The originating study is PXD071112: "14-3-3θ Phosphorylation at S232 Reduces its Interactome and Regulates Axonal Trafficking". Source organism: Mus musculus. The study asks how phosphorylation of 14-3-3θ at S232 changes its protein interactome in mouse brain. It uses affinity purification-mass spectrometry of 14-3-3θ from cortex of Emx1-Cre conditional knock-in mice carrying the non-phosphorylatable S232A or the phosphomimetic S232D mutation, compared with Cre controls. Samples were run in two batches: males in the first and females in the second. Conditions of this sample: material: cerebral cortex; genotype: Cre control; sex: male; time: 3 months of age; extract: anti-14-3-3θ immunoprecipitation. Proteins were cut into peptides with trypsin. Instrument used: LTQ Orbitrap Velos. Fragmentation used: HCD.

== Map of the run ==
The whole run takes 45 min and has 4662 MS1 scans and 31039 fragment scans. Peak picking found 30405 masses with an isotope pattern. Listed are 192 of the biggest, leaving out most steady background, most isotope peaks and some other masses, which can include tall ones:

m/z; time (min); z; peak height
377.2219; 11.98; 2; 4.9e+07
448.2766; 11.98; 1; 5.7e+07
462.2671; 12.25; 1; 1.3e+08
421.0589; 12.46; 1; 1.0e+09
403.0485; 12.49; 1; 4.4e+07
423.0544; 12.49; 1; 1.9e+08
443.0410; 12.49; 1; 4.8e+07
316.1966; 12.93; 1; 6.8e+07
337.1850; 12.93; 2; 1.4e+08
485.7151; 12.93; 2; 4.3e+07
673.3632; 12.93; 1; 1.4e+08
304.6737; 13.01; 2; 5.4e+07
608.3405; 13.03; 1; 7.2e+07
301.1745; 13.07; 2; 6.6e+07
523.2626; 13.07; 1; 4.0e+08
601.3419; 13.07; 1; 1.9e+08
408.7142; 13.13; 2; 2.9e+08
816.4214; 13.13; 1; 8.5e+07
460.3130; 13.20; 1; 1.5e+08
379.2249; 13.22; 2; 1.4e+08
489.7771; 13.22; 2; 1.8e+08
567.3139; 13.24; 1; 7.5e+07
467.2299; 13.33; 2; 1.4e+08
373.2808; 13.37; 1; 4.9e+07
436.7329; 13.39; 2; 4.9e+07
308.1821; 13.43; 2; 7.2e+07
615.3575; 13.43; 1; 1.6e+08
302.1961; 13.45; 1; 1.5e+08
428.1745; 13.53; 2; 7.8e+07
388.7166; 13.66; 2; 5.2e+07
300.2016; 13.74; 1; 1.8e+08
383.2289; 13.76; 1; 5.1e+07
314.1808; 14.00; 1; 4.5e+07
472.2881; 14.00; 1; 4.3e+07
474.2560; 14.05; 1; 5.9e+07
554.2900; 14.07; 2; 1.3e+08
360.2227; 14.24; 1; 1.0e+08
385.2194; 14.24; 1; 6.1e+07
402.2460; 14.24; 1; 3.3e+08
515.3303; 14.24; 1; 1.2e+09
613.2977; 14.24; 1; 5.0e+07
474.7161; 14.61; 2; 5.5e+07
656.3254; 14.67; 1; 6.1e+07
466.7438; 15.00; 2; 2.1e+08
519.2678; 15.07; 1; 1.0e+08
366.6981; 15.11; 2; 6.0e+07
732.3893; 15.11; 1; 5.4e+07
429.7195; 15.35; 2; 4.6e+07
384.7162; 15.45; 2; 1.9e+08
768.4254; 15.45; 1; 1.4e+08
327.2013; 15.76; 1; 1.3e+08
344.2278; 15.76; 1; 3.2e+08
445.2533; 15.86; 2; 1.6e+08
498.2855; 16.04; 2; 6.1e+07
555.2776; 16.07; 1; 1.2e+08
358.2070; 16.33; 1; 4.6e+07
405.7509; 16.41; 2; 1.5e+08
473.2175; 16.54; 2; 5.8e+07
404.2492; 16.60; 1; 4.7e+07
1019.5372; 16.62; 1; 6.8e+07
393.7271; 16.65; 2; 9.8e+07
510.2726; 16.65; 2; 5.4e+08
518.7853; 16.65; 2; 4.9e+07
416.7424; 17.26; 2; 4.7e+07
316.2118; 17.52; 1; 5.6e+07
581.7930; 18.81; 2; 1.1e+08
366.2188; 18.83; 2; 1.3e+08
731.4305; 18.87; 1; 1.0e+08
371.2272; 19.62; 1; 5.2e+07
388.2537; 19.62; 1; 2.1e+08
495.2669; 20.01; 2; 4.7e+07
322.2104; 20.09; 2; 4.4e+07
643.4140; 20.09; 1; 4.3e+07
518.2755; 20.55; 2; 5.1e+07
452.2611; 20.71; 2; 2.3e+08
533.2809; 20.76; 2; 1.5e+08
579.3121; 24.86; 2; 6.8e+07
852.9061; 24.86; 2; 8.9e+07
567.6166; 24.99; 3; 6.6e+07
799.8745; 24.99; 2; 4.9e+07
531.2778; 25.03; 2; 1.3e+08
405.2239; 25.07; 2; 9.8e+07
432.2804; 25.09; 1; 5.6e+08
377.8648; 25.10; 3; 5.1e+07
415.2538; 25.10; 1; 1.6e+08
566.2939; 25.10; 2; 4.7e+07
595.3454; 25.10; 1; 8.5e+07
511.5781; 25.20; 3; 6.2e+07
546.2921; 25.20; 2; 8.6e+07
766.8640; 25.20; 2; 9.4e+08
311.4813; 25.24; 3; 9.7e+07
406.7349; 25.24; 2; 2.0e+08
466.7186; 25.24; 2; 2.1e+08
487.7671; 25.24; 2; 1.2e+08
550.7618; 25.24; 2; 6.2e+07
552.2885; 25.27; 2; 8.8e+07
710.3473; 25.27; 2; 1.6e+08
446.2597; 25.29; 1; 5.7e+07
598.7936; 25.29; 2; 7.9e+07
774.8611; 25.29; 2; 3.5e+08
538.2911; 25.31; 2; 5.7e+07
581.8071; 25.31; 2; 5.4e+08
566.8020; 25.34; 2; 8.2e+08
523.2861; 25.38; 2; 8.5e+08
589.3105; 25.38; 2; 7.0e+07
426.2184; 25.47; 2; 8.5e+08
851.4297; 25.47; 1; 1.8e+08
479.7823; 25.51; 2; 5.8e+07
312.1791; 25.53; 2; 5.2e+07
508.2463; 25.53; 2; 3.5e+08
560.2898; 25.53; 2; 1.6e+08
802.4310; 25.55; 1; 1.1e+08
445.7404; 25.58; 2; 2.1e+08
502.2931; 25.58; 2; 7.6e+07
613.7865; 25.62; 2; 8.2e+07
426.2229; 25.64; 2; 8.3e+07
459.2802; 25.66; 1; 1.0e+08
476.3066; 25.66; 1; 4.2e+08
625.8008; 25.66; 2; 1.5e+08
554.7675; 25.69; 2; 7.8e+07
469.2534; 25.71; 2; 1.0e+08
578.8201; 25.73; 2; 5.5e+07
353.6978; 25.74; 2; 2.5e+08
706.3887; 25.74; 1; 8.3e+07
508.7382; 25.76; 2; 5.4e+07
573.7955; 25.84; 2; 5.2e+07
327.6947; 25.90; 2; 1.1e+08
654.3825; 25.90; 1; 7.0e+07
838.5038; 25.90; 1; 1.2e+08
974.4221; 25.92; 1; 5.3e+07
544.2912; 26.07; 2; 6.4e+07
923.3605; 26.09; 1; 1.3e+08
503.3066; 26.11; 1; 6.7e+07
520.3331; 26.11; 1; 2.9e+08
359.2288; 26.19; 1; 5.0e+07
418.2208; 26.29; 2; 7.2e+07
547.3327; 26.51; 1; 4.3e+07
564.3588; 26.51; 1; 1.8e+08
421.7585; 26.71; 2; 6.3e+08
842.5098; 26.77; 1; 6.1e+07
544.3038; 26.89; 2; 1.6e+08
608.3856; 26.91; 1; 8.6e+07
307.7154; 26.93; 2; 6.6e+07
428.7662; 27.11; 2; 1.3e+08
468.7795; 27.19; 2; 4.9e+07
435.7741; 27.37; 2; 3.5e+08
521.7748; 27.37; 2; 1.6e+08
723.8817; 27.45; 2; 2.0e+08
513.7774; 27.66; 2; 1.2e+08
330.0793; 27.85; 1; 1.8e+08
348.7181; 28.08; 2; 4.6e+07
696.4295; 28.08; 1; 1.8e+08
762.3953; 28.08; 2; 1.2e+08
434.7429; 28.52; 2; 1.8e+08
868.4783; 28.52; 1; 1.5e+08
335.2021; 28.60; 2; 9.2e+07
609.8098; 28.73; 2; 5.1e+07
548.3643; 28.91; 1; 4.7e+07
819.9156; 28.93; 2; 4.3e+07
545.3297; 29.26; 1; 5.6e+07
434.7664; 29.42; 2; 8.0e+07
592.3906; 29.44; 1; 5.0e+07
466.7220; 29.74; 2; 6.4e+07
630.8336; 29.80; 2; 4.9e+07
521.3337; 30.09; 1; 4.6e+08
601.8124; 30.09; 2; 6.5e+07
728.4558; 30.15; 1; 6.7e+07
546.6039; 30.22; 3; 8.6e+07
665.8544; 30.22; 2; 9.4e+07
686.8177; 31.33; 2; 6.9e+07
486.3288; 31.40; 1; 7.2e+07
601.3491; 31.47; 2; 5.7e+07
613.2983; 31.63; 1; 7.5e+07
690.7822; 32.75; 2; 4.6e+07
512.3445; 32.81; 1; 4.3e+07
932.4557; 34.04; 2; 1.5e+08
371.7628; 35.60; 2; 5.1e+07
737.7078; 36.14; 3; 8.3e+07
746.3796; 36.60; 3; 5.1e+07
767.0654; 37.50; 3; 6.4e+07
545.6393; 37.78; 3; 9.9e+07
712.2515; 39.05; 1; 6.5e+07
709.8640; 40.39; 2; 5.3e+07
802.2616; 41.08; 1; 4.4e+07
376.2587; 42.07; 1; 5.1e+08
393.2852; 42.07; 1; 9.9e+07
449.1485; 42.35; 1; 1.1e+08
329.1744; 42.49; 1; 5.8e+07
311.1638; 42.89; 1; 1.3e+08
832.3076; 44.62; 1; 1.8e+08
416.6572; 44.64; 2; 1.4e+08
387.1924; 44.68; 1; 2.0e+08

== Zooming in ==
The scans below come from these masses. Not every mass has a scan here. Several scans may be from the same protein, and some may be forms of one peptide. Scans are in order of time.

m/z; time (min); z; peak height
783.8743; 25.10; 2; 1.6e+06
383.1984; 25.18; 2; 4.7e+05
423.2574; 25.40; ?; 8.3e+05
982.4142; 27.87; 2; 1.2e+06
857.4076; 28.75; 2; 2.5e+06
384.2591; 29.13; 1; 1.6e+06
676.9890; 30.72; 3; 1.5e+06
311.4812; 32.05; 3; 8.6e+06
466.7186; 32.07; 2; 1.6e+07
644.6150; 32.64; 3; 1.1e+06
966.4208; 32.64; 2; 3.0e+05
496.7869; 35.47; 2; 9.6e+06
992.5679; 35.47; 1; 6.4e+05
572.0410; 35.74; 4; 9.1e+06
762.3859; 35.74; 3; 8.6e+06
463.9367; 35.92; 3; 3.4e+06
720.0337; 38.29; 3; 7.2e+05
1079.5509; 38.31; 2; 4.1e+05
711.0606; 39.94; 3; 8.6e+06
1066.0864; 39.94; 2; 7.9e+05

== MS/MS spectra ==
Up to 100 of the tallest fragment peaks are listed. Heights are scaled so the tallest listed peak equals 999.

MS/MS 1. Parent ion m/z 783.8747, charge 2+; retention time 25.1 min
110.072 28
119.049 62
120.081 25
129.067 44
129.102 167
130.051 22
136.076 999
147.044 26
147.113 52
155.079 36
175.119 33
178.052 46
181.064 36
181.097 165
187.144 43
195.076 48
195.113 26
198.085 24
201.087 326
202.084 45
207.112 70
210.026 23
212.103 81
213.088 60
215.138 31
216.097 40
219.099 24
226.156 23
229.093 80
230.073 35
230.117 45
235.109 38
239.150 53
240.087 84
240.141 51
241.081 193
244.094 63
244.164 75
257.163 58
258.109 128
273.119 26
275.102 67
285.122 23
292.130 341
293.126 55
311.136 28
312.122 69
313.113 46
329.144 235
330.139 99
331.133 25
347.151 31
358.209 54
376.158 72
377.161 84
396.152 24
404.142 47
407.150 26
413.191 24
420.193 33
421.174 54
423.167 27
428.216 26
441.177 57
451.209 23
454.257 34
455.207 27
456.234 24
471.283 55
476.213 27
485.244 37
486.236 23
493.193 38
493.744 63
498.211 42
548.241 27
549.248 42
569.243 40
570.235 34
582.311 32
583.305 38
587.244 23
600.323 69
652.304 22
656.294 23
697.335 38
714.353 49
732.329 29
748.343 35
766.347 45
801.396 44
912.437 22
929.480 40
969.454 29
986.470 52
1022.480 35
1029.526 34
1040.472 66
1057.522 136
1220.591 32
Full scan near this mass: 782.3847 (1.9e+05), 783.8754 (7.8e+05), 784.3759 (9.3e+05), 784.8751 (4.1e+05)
Fragment annotation:
- 136.076: Y immonium
- 201.087: y2-H2O+
- 219.099: y2+
- 239.150: b2-H2O+
- 257.163: b2+
- 273.119: internal SQG
- 292.130: internal GAY
- 329.144: y3-H2O+
- 330.139: internal NSQ
- 347.151: y3+
- 358.209: b3+
- 421.174: internal YQE
- 454.257: b4-NH3+
- 456.234: b8-H2O++
- 471.283: b4+
- 485.244: b9-NH3++
- 493.193: y4-NH3+
- 493.744: b9++
- 583.305: b5-NH3+
- 766.347: y7+
- 801.396: b7+
- 912.437: b8-NH3+
- 929.480: b8+
- 969.454: b9-NH3+
- 1029.526: a10+
- 1057.522: b10+
- 1220.591: b11+
Leading candidate: KQTIENSQGAYQEA
ID confidence: confident, 99%
Alternatives: none in contention
Protein: 14-3-3 protein theta (Ywhaq, P68254)

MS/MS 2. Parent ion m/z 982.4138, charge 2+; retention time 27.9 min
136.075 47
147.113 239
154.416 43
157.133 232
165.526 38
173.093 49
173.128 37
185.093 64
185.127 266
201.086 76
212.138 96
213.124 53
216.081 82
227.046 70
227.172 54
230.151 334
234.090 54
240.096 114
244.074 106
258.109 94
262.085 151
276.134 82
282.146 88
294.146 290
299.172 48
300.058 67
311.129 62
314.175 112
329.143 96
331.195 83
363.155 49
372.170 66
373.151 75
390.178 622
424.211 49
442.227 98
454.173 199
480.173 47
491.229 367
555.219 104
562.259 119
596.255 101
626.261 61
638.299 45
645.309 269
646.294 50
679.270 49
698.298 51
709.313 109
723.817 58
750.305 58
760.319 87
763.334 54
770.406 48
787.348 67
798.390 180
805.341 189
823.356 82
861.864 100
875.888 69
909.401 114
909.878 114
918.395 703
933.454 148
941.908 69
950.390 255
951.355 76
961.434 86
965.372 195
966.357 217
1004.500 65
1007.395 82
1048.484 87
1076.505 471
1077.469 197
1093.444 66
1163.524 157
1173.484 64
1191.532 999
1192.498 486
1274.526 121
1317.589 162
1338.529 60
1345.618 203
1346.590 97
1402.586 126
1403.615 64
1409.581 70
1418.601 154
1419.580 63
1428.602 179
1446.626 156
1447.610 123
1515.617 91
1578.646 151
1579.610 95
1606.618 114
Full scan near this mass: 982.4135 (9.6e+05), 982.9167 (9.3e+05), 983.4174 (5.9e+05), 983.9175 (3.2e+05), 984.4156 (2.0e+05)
Fragment annotation:
- 136.075: Y immonium
- 147.113: y1+
- 157.133: a2+
- 185.127: b2+
- 276.134: y2-H2O+
- 294.146: y2+
- 314.175: b3+
- 329.143: internal AEQ
- 390.178: y3-CH4SO+
- 424.211: b4-H2O+
- 442.227: b4+
- 454.173: y3+
- 491.229: y4-CH4SO+
- 555.219: y4+
- 562.259: y5-CH4SO+
- 596.255: b10++
- 626.261: y5+
- 1076.505: b9+
- 1163.524: a10+
- 1191.532: b10+
- 1338.529: b11+
- 1409.581: b12+
Leading candidate: LAEQAERYDDM(+15.99)ATC(+57.02)M(+15.99)K
ID confidence: confident, 99%
Alternatives: none in contention
Protein: 14-3-3 protein theta (Ywhaq, P68254)

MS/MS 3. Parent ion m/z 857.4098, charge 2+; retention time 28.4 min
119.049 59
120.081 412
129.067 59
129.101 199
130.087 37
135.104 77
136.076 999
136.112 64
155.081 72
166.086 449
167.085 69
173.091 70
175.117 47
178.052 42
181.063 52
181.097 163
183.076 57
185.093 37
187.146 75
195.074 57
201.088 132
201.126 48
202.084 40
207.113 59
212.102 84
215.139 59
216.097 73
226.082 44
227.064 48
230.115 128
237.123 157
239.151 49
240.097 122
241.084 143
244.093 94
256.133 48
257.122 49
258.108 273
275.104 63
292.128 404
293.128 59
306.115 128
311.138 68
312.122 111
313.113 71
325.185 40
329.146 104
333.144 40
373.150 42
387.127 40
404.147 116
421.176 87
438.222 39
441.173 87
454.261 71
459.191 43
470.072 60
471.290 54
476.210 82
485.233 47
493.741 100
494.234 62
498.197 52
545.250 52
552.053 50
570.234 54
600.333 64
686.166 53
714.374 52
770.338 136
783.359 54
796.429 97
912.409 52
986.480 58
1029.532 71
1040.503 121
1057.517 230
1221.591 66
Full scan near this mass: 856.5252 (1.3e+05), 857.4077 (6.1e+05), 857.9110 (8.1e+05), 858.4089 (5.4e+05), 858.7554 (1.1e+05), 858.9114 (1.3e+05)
Relative to scan 1, this peptide measures about 147.07 Da heavier. Recurring here: scan 1's b4+, b9++ and b10+. Shifted by that mass: that scan's y3+ to 494.234 (y4+ here).
Fragment annotation:
- 120.081: F immonium
- 136.076: Y immonium
- 166.086: y1+
- 237.123: y2+
- 239.151: b2-H2O+
- 257.122: internal QGA
- 292.128: internal GAY
- 329.146: internal QEA
- 454.261: b4-NH3+
- 471.290: b4+
- 476.210: y4-H2O+
- 485.233: b9-NH3++
- 493.741: b9++
- 494.234: y4+
- 600.333: b5+
- 714.374: b6+
- 986.480: b9+
- 1029.532: a10+
- 1040.503: b10-NH3+
- 1057.517: b10+
Leading candidate: KQTIENSQGAYQEAF
ID confidence: confident, 99%
Alternatives: none in contention
Protein: 14-3-3 protein theta (Ywhaq, P68254)

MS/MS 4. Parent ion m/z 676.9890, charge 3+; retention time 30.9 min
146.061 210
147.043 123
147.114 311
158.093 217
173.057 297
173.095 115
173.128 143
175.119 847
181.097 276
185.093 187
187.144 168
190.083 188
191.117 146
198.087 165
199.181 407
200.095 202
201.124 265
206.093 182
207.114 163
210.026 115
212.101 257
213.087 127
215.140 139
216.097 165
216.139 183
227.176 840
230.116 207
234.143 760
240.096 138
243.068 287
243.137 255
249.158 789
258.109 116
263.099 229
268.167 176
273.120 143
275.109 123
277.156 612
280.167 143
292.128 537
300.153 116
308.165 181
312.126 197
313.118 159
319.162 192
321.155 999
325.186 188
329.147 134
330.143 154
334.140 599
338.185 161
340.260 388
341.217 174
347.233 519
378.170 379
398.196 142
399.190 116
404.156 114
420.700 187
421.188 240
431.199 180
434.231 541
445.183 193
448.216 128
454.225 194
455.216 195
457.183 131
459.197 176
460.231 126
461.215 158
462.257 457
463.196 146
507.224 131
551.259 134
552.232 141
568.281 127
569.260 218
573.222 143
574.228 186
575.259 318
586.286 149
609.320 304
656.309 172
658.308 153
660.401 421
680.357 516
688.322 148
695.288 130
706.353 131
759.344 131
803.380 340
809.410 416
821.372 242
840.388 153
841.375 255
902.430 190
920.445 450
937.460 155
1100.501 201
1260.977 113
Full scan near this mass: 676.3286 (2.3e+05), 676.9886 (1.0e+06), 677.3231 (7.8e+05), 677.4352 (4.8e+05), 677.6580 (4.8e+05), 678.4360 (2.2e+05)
Fragment annotation:
- 147.114: y1+
- 212.101: b2-H2O+
- 213.087: b2-NH3+
- 230.116: b2+
- 234.143: y2+
- 273.120: internal SQG
- 325.186: b3-H2O+
- 329.147: internal QEA
- 330.143: internal NSQ
- 334.140: internal AFD
- 347.233: y3+
- 454.225: b4-H2O+
- 455.216: b4-NH3+
- 460.231: y8-H2O++
- 462.257: y4+
- 568.281: b5-H2O+
- 569.260: b5-NH3+
- 586.286: b5+
- 609.320: y5+
- 680.357: y6+
- 809.410: y7+
- 840.388: b8-H2O+
- 841.375: b8-NH3+
- 920.445: y8-NH3+
- 937.460: y8+
Leading candidate: QTIENSQGAYQEAFDISK
ID confidence: confident, 99%
Alternatives: none in contention
Protein: 14-3-3 protein theta (Ywhaq, P68254)

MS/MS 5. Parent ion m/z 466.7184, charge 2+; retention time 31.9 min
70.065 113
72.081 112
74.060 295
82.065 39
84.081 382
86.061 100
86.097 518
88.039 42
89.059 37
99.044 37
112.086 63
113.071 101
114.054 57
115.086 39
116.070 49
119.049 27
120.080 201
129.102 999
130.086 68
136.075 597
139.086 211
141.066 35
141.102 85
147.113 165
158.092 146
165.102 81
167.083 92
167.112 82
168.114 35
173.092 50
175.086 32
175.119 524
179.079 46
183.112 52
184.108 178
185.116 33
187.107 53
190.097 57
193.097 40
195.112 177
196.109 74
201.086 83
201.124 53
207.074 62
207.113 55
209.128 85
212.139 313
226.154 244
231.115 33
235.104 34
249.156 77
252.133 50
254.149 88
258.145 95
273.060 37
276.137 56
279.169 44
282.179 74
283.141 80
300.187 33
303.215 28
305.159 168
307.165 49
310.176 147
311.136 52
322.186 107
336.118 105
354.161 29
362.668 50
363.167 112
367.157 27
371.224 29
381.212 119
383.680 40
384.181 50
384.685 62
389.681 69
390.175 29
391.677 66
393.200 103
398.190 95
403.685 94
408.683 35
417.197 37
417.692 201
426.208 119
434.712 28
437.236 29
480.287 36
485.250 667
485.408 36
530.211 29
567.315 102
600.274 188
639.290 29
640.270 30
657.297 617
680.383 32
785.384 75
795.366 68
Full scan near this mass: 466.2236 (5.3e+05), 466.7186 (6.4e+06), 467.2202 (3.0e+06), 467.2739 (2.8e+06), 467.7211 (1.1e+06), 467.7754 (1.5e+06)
Fragment annotation:
- 84.081: K-NH3 immonium
- 88.039: D immonium
- 112.086: R-NH3 immonium
- 120.080: F immonium
- 136.075: Y immonium
- 158.092: y1-NH3+
- 175.119: y1+
- 212.139: b2-CH4SO+
- 276.137: b2+
- 305.159: a3+
- 322.186: y2+
- 336.118: internal GDY
- 384.685: y6-NH3++
- 393.200: y6++
- 485.250: y3+
- 600.274: y4+
- 639.290: y5-H2O+
- 640.270: y5-NH3+
- 657.297: y5+
- 785.384: y6+
Leading candidate: M(+15.99)KGDYFR
ID confidence: confident, 99%
Alternatives: none in contention
Protein: 14-3-3 protein theta (Ywhaq, P68254) (or a close relative)

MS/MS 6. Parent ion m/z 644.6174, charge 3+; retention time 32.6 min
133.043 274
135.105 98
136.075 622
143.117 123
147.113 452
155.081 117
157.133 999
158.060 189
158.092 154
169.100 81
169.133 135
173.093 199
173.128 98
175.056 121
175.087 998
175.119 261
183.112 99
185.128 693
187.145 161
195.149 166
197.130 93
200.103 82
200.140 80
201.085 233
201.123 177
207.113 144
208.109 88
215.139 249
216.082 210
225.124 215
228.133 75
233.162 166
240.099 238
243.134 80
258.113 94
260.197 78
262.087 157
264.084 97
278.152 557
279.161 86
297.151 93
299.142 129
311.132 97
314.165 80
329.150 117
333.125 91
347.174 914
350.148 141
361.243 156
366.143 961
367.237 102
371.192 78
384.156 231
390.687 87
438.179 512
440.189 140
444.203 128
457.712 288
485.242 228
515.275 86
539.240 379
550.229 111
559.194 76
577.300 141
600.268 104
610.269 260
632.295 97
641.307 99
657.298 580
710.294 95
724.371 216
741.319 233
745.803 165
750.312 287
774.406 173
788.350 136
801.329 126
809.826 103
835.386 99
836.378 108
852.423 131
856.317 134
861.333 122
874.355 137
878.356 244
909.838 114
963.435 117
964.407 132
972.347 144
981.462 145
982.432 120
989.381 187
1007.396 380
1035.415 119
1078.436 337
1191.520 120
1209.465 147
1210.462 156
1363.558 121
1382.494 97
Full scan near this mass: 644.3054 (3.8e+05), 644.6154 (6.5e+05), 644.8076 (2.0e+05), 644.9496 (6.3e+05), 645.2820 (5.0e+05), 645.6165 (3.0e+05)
Relative to scan 2, this peptide measures about 31.98 Da lighter. Shared peaks include scan 2's b2+, b10+ and y1+.
Fragment annotation:
- 133.043: C(cam) immonium
- 136.075: Y immonium
- 147.113: y1+
- 157.133: a2+
- 185.128: b2+
- 278.152: y2+
- 314.165: b3+
- 333.125: internal ATC(+57.02)
- 438.179: y3+
- 485.242: internal QAER
- 539.240: y4+
- 559.194: y9-NH3++
- 610.269: y5+
- 710.294: y11++
- 741.319: y6+
- 745.803: y12++
- 801.329: y13-NH3++
- 809.826: y13++
- 874.355: y14++
- 1191.520: b10+
Leading candidate: LAEQAERYDDMATC(+57.02)MK
ID confidence: confident, 99%
Alternatives: none in contention
Protein: 14-3-3 protein theta (Ywhaq, P68254)

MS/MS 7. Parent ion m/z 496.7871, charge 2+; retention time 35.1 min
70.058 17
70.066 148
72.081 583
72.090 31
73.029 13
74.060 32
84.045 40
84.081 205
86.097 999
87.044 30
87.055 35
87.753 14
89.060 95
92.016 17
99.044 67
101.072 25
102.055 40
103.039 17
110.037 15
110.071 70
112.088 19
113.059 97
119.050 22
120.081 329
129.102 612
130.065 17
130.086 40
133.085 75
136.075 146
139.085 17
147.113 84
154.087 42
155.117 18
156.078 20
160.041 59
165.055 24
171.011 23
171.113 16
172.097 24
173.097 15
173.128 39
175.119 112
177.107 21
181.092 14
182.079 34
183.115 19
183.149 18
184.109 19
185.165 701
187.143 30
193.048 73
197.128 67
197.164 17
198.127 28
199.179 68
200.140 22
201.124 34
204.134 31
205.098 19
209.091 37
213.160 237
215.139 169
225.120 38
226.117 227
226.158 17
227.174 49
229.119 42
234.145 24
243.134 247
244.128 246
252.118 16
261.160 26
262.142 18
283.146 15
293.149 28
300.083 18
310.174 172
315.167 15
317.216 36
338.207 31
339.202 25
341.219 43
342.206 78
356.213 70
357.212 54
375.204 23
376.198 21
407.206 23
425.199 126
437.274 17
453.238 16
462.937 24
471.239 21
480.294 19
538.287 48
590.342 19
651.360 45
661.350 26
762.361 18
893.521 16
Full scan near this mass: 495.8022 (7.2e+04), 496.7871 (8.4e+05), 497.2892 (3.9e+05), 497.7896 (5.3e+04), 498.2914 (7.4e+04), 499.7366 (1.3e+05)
Fragment annotation:
- 72.081: V immonium
- 84.045: E-H2O immonium
- 84.081: K-NH3 immonium
- 86.097: L/I immonium
- 102.055: E immonium
- 136.075: Y immonium
- 182.079: y1+
- 185.165: a2+
- 199.179: internal LL-CO
- 201.124: internal LD-CO
- 213.160: b2+
- 215.139: internal LE-CO
- 225.120: internal LE-H2O
- 227.174: internal LL
- 229.119: internal LD
- 243.134: internal LE
- 244.128: internal DK
- 293.149: y2-NH3+
- 310.174: y2+
- 338.207: internal LEL-H2O
- 342.206: b3+
- 356.213: internal LEL
- 357.212: internal LDK
- 425.199: y3+
- 437.274: b4-H2O+
- 471.239: internal ELLD
- 538.287: y4+
- 651.360: y5+
Leading candidate: VLELLDKY
ID confidence: likely, 70%
Alternatives: none in contention
Protein: 14-3-3 protein theta (Ywhaq, P68254) (or a close relative), if the peptide is right

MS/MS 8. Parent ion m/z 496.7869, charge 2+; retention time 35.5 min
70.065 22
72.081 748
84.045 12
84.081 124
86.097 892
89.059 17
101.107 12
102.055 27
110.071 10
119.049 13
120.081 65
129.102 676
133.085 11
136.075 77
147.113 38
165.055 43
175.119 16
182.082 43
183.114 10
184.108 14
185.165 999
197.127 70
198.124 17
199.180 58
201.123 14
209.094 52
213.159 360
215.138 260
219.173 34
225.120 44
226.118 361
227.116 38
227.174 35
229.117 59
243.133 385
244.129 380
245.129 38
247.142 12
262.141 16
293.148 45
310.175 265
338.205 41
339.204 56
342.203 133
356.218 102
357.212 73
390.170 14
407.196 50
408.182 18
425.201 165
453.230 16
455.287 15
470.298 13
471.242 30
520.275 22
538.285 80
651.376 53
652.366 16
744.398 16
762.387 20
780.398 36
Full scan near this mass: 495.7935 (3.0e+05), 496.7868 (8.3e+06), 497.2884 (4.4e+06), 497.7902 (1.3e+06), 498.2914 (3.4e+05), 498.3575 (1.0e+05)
Fragment annotation:
- 72.081: V immonium
- 84.045: E-H2O immonium
- 84.081: K-NH3 immonium
- 86.097: L/I immonium
- 101.107: K immonium
- 102.055: E immonium
- 136.075: Y immonium
- 182.082: y1+
- 185.165: a2+
- 199.180: internal LL-CO
- 201.123: internal LD-CO
- 213.159: b2+
- 215.138: internal LE-CO
- 227.174: internal LL
- 229.117: internal LD
- 243.133: internal LE
- 244.129: internal DK
- 293.148: y2-NH3+
- 310.175: y2+
- 338.205: internal LEL-H2O
- 342.203: b3+
- 356.218: internal LEL
- 357.212: internal LDK
- 407.196: y3-H2O+
- 408.182: y3-NH3+
- 425.201: y3+
- 455.287: b4+
- 470.298: internal LLDK
- 471.242: internal ELLD
- 520.275: y4-H2O+
- 538.285: y4+
- 651.376: y5+
Leading candidate: VLELLDKY
ID confidence: confident, 99%
Alternatives: none in contention
Protein: 14-3-3 protein theta (Ywhaq, P68254) (or a close relative)

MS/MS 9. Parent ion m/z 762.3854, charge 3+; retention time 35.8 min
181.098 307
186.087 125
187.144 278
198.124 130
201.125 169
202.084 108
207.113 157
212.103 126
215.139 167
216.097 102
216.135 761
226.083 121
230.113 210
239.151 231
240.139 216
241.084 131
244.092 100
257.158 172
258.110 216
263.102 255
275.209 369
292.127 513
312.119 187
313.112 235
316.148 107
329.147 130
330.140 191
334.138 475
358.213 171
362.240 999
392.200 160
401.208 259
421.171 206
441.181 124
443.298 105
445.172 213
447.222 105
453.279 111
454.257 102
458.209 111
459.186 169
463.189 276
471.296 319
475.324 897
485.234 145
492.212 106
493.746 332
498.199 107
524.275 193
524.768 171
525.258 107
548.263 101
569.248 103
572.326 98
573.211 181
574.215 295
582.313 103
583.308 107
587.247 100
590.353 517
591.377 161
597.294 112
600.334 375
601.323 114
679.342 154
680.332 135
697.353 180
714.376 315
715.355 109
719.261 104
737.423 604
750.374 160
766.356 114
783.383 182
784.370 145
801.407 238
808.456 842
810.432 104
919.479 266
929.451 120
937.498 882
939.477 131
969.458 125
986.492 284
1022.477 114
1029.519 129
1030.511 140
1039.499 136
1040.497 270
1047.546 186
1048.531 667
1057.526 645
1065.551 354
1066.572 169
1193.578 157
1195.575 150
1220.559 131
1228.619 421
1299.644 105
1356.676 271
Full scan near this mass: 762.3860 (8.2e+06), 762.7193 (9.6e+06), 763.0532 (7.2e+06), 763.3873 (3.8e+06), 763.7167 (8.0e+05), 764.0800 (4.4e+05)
Against scan 3, this peptide measures about 571.33 Da heavier. The peaks in common include that scan's b4+, b5+, b6+, b9+, b9++ and b10+. Shifted by that mass: that scan's y1+ to 737.423 (y6+ here), y2+ to 808.456 (y7+ here), y4+ to 1065.551 (y9+ here).
Fragment annotation:
- 186.087: internal QG
- 187.144: internal TI-CO
- 198.124: internal SK-H2O
- 201.125: internal IS
- 202.084: internal NS
- 212.103: internal QT-H2O
- 215.139: internal TI
- 216.097: internal SQ
- 216.135: internal SK
- 226.083: internal EN-H2O
- 230.113: internal QT
- 239.151: b2-H2O+
- 244.092: internal EN
- 257.158: b2+
- 258.110: internal QE
- 263.102: internal FD
- 275.209: y2+
- 292.127: internal YQ
- 316.148: internal DIS
- 329.147: internal QEA
- 330.140: internal NSQ
- 334.138: internal AFD
- 358.213: b3+
- 362.240: y3+
- 392.200: b7-H2O++
- 401.208: b7++
- 421.171: internal YQE
- 443.298: a4+
- 447.222: internal AFDI
- 453.279: b4-H2O+
- 454.257: b4-NH3+
- 459.186: internal ENSQ
- 471.296: b4+
- 475.324: y4+
- 485.234: b9-NH3++
- 492.212: internal AYQE
- 493.746: b9++
- 524.275: y9-H2O++
- 524.768: y9-NH3++
- 582.313: b5-H2O+
- 583.308: b5-NH3+
- 590.353: y5+
- 600.334: b5+
- 697.353: b6-NH3+
- 714.376: b6+
- 737.423: y6+
- 766.356: b14-NH3++
- 784.370: b7-NH3+
- 801.407: b7+
- 808.456: y7+
- 919.479: y8-H2O+
- 929.451: b8+
- 937.498: y8+
- 969.458: b9-NH3+
- 986.492: b9+
- 1039.499: b10-H2O+
- 1040.497: b10-NH3+
- 1047.546: y9-H2O+
- 1048.531: y9-NH3+
- 1057.526: b10+
- 1065.551: y9+
- 1228.619: y10+
- 1299.644: y11+
- 1356.676: y12+
Leading candidate: KQTIENSQGAYQEAFDISKK
ID confidence: confident, 99%
Alternatives: none in contention
Protein: 14-3-3 protein theta (Ywhaq, P68254)

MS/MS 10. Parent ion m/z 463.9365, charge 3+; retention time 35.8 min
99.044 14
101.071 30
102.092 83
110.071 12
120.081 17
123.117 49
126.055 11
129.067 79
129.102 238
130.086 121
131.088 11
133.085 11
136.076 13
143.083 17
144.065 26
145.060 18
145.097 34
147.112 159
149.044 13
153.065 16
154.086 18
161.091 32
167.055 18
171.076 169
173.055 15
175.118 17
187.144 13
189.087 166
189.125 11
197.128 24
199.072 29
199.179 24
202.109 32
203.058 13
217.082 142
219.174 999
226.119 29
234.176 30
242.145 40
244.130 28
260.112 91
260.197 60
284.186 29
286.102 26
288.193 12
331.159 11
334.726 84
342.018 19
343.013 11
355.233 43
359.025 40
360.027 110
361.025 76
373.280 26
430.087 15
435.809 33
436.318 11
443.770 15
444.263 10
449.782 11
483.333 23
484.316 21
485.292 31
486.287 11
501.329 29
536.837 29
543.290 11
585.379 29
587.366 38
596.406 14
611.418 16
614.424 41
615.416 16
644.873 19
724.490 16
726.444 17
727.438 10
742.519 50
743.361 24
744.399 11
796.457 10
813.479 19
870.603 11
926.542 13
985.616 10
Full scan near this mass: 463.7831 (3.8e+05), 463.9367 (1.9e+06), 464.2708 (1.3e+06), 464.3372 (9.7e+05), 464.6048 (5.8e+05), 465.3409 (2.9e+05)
Fragment annotation:
- 101.071: Q immonium
- 129.102: y1-H2O+
- 130.086: y1-NH3+
- 131.088: y1-NH3+ M+1
- 147.112: y1+
- 187.144: y3++
- 189.087: a2+
- 199.072: b2-H2O+
- 217.082: b2+
- 260.197: y2+
- 331.159: internal SDK
- 355.233: internal LQL
- 373.280: y3+
- 435.809: y7++
- 484.316: y4-NH3+
- 536.837: y9++
- 587.366: y10++
- 614.424: y5+
- 644.873: y11++
- 742.519: y6+
- 870.603: y7+
Leading candidate: TDTSDKKLQLIK
ID confidence: confident, 99%
Alternatives: none in contention
Protein: 14-3-3 protein theta (Ywhaq, P68254)

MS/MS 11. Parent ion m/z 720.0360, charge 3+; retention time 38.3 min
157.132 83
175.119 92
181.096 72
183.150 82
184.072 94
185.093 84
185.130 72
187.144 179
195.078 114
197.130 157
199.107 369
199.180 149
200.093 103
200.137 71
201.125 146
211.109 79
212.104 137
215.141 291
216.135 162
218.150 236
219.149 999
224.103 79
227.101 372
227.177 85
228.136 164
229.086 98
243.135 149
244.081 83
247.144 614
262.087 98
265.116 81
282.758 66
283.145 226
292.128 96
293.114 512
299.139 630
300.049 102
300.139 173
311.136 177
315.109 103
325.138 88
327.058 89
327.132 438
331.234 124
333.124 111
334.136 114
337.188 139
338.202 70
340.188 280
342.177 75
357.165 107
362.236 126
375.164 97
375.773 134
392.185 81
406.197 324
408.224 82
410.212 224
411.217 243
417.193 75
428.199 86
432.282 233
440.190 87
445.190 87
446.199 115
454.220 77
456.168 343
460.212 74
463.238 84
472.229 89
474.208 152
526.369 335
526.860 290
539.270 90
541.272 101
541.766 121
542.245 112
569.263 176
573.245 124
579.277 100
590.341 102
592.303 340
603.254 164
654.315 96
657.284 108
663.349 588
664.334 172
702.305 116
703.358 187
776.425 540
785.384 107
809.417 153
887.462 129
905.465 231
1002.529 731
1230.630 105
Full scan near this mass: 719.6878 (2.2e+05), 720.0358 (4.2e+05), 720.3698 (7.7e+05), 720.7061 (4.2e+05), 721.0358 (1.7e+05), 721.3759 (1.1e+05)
Fragment annotation:
- 201.125: y2-NH3+
- 218.150: y2+
- 219.149: a2+
- 247.144: b2+
- 315.109: internal AC(+57.02)T-H2O
- 331.234: y3+
- 333.124: internal AC(+57.02)T
- 340.188: internal PEL
- 342.177: internal LNN
- 406.197: internal YEI
- 410.212: b3+
- 432.282: y4+
- 569.263: internal YYEI
- 592.303: y5+
- 663.349: y6+
- 702.305: b5+
- 776.425: y7+
- 887.462: y8-H2O+
- 905.465: y8+
- 1002.529: y9+
- 1230.630: y11+
Leading candidate: VFYYEILNNPELAC(+57.02)TLAK
ID confidence: confident, 99%
Alternatives: none in contention
Protein: 14-3-3 protein theta (Ywhaq, P68254)

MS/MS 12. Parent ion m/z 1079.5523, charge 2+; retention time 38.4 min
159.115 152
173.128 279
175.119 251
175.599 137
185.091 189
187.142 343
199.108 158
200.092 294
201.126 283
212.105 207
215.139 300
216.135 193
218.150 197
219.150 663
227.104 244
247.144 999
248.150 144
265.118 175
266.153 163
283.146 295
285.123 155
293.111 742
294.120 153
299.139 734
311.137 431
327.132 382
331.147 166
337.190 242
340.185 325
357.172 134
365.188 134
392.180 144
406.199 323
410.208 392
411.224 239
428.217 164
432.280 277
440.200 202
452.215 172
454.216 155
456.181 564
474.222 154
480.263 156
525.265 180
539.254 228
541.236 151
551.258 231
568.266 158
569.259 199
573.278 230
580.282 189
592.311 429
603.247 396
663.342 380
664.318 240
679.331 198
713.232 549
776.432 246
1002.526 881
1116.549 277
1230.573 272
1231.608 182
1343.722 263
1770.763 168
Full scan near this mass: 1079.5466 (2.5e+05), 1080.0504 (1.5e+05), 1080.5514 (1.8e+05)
The same neutral mass as scan 11, in a different charge state and at about the same time. Shared peaks include that scan's b2+, b3+, y2+, y4+, y5+, y6+, y7+ and y9+.
Fragment annotation:
- 201.126: y2-NH3+
- 218.150: y2+
- 219.150: a2+
- 247.144: b2+
- 340.185: internal PEL
- 406.199: internal YEI
- 410.208: b3+
- 411.224: internal PELA
- 432.280: y4+
- 569.259: internal YYEI
- 573.278: b4+
- 592.311: y5+
- 603.247: internal FYYE
- 663.342: y6+
- 776.432: y7+
- 1002.526: y9+
Leading candidate: VFYYEILNNPELAC(+57.02)TLAK
ID confidence: confident, 99%
Alternatives: none in contention
Protein: 14-3-3 protein theta (Ywhaq, P68254)

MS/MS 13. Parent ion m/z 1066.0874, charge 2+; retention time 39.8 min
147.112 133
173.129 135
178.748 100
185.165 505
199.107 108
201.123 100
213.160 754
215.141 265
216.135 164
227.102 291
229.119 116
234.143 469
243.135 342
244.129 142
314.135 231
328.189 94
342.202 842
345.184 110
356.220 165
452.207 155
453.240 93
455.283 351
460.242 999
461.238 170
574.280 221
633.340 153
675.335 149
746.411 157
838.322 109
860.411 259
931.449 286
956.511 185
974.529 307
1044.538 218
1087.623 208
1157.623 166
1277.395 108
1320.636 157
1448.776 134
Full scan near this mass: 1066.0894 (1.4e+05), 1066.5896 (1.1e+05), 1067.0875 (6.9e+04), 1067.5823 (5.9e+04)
Against scan 8, this peptide measures about 1138.60 Da heavier. Recurring here: scan 8's b2+, b3+ and b4+. Shifted by that mass: that scan's y2+ to 1448.776 (y13+ here).
Fragment annotation:
- 147.112: y1+
- 185.165: a2+
- 199.107: internal PE-CO
- 201.123: internal LD-CO
- 213.160: b2+
- 215.141: internal LE-CO
- 227.102: internal PE
- 229.119: internal LD
- 243.135: internal LE
- 244.129: y2-NH3+
- 342.202: b3+
- 356.220: internal LEL
- 455.283: b4+
- 860.411: y8+
- 931.449: y9+
- 1044.538: y10+
- 1087.623: b9+
- 1157.623: y11+
- 1448.776: y13+
Leading candidate: VLELLDKYLIASATNPENK
ID confidence: confident, 99%
Alternatives: none in contention
Protein: a variant or close relative of 14-3-3 protein theta (Ywhaq, P68254)

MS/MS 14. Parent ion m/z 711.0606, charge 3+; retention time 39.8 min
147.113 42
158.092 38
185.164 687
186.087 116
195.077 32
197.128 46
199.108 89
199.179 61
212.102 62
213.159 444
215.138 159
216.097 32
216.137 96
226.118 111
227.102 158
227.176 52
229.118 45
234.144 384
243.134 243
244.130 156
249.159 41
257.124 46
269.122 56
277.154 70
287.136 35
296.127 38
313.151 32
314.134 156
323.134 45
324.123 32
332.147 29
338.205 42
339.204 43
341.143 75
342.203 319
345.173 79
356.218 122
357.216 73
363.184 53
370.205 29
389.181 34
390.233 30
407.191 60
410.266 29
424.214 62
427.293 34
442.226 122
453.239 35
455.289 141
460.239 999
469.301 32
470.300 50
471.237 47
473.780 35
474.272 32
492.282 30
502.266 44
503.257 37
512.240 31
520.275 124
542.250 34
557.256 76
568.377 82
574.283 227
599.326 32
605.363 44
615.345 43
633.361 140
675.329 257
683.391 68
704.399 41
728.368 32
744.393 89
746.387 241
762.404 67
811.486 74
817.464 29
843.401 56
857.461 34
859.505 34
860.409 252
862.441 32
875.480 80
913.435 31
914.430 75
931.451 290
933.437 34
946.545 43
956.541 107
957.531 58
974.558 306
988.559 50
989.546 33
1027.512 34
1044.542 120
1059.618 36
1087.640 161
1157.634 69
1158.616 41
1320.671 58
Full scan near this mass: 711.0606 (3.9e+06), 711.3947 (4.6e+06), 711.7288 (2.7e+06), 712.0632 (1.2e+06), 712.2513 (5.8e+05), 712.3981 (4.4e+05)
The same neutral mass as scan 13, at another charge and at about the same time. Shared peaks include that scan's b3+, b4+, b9+, y1+, y8+, y9+, y10+ and y11+.
Fragment annotation:
- 147.113: y1+
- 185.164: a2+
- 213.159: b2+
- 244.130: y4++
- 269.122: internal ATN-H2O
- 287.136: internal ATN
- 313.151: internal TNP
- 323.134: internal NPE-H2O
- 338.205: internal LEL-H2O
- 341.143: internal NPE
- 342.203: b3+
- 356.218: internal LEL
- 357.216: internal LDK
- 407.191: internal DKY
- 427.293: a4+
- 455.289: b4+
- 469.301: internal LELL
- 470.300: internal LLDK
- 520.275: internal LDKY
- 568.377: b5+
- 683.391: b6+
- 811.486: b7+
- 843.401: y8-NH3+
- 860.409: y8+
- 913.435: y9-H2O+
- 914.430: y9-NH3+
- 931.451: y9+
- 956.541: b8-H2O+
- 957.531: b8-NH3+
- 974.558: b8+
- 1027.512: y10-NH3+
- 1044.542: y10+
- 1087.640: b9+
- 1157.634: y11+
- 1320.671: y12+
Leading candidate: VLELLDKYLIASATNPENK
ID confidence: confident, 99%
Alternatives: none in contention
Protein: a variant or close relative of 14-3-3 protein theta (Ywhaq, P68254)

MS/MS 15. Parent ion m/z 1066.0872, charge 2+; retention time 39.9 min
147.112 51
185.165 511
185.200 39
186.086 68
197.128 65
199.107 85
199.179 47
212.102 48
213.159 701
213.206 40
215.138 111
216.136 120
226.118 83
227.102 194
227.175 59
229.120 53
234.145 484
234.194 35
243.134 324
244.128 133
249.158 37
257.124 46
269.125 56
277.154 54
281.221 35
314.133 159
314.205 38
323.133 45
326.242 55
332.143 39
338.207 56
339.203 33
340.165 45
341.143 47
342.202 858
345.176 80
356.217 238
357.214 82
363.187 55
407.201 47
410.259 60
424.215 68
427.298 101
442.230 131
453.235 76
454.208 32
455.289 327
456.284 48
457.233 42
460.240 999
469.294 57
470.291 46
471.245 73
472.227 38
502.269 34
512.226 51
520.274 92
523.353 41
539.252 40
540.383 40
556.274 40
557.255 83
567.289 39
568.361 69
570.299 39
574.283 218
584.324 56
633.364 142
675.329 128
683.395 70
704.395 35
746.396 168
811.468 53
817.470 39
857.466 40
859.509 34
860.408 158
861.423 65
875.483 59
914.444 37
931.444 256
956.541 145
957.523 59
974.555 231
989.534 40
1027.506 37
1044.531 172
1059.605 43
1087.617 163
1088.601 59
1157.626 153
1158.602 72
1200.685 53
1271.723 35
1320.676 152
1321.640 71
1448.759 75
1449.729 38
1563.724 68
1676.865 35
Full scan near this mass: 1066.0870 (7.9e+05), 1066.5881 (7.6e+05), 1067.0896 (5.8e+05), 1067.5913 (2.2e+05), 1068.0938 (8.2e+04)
Same neutral mass as scan 14, at another charge and at about the same time. Recurring here: scan 14's b6+, b8+, y1+, y8+, y9+, y10+, y11+ and y12+.
Fragment annotation:
- 147.112: y1+
- 185.165: a2+
- 213.159: b2+
- 244.128: y2-NH3+
- 314.205: a3+
- 323.133: internal NPE-H2O
- 338.207: internal LEL-H2O
- 341.143: internal NPE
- 342.202: b3+
- 356.217: internal LEL
- 357.214: internal LDK
- 455.289: b4+
- 471.245: internal ELLD
- 520.274: internal LDKY
- 568.361: b5+
- 570.299: y11-H2O++
- 683.395: b6+
- 860.408: y8+
- 931.444: y9+
- 956.541: b8-H2O+
- 957.523: b8-NH3+
- 974.555: b8+
- 1027.506: y10-NH3+
- 1044.531: y10+
- 1157.626: y11+
- 1320.676: y12+
- 1448.759: y13+
- 1676.865: y15+
Leading candidate: VLELLDKYLIASATNPENK
ID confidence: confident, 99%
Alternatives: none in contention
Protein: a variant or close relative of 14-3-3 protein theta (Ywhaq, P68254)

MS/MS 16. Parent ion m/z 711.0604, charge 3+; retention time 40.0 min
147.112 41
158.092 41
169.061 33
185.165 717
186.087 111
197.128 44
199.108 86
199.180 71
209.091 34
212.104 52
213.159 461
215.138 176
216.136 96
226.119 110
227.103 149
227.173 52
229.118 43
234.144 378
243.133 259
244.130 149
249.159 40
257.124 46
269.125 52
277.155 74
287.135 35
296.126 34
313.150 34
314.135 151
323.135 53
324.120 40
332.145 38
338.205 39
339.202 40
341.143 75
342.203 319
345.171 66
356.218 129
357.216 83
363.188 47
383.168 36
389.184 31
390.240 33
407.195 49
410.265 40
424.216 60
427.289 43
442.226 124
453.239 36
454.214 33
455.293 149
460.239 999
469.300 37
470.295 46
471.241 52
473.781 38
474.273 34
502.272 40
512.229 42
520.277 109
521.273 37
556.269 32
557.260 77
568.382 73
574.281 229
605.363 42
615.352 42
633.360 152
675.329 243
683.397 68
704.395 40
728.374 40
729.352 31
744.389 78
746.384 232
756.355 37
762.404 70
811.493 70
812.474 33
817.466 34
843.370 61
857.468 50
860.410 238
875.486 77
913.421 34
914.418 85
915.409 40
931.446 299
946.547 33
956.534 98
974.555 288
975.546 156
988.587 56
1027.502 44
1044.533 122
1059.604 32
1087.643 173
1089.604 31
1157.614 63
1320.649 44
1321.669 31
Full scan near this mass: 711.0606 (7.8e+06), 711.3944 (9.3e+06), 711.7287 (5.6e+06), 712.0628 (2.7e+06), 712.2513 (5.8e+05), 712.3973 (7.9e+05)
The same neutral mass as scan 15, at another charge and at about the same time. Recurring here: that scan's b4+, b6+, b8+, y1+, y8+, y9+, y10+ and y11+.
Fragment annotation:
- 147.112: y1+
- 185.165: a2+
- 213.159: b2+
- 244.130: y4++
- 269.125: internal ATN-H2O
- 287.135: internal ATN
- 313.150: internal TNP
- 323.135: internal NPE-H2O
- 338.205: internal LEL-H2O
- 341.143: internal NPE
- 342.203: b3+
- 356.218: internal LEL
- 357.216: internal LDK
- 390.240: internal YLI
- 407.195: internal DKY
- 427.289: a4+
- 455.293: b4+
- 469.300: internal LELL
- 470.295: internal LLDK
- 520.277: internal LDKY
- 683.397: b6+
- 756.355: y7-NH3+
- 811.493: b7+
- 860.410: y8+
- 914.418: y9-NH3+
- 931.446: y9+
- 956.534: b8-H2O+
- 974.555: b8+
- 1027.502: y10-NH3+
- 1044.533: y10+
- 1087.643: b9+
- 1157.614: y11+
Leading candidate: VLELLDKYLIASATNPENK
ID confidence: confident, 99%
Alternatives: none in contention
Protein: a variant or close relative of 14-3-3 protein theta (Ywhaq, P68254)

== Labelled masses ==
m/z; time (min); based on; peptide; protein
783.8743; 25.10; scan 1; KQTIENSQGAYQEA; Ywhaq
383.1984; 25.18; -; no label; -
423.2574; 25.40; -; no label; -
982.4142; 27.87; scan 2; LAEQAERYDDM(+15.99)ATC(+57.02)M(+15.99)K; Ywhaq
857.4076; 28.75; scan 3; KQTIENSQGAYQEAF; Ywhaq
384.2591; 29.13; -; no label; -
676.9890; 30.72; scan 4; QTIENSQGAYQEAFDISK; Ywhaq
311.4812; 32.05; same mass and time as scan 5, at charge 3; M(+15.99)KGDYFR; Ywhaq (or a close relative)
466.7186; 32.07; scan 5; M(+15.99)KGDYFR; Ywhaq (or a close relative)
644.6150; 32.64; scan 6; LAEQAERYDDMATC(+57.02)MK; Ywhaq
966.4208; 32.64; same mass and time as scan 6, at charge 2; LAEQAERYDDMATC(+57.02)MK; Ywhaq
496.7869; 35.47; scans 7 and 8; VLELLDKY; Ywhaq (or a close relative)
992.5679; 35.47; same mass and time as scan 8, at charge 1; VLELLDKY; Ywhaq (or a close relative)
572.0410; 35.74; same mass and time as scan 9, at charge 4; KQTIENSQGAYQEAFDISKK; Ywhaq
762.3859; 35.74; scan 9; KQTIENSQGAYQEAFDISKK; Ywhaq
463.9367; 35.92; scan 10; TDTSDKKLQLIK; Ywhaq
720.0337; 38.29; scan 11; VFYYEILNNPELAC(+57.02)TLAK; Ywhaq
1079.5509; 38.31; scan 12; VFYYEILNNPELAC(+57.02)TLAK; Ywhaq
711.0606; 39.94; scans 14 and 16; VLELLDKYLIASATNPENK; a variant or close relative of Ywhaq
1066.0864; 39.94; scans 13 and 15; VLELLDKYLIASATNPENK; a variant or close relative of Ywhaq

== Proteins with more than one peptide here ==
- Scans 1, 2, 3, 4, 5, 6, 8, 9, 10, 11, 12, 13, 14, 15 and 16: 10 peptides of 14-3-3 protein theta (Ywhaq, P68254) or of its close relatives. Scan 7 may belong here too.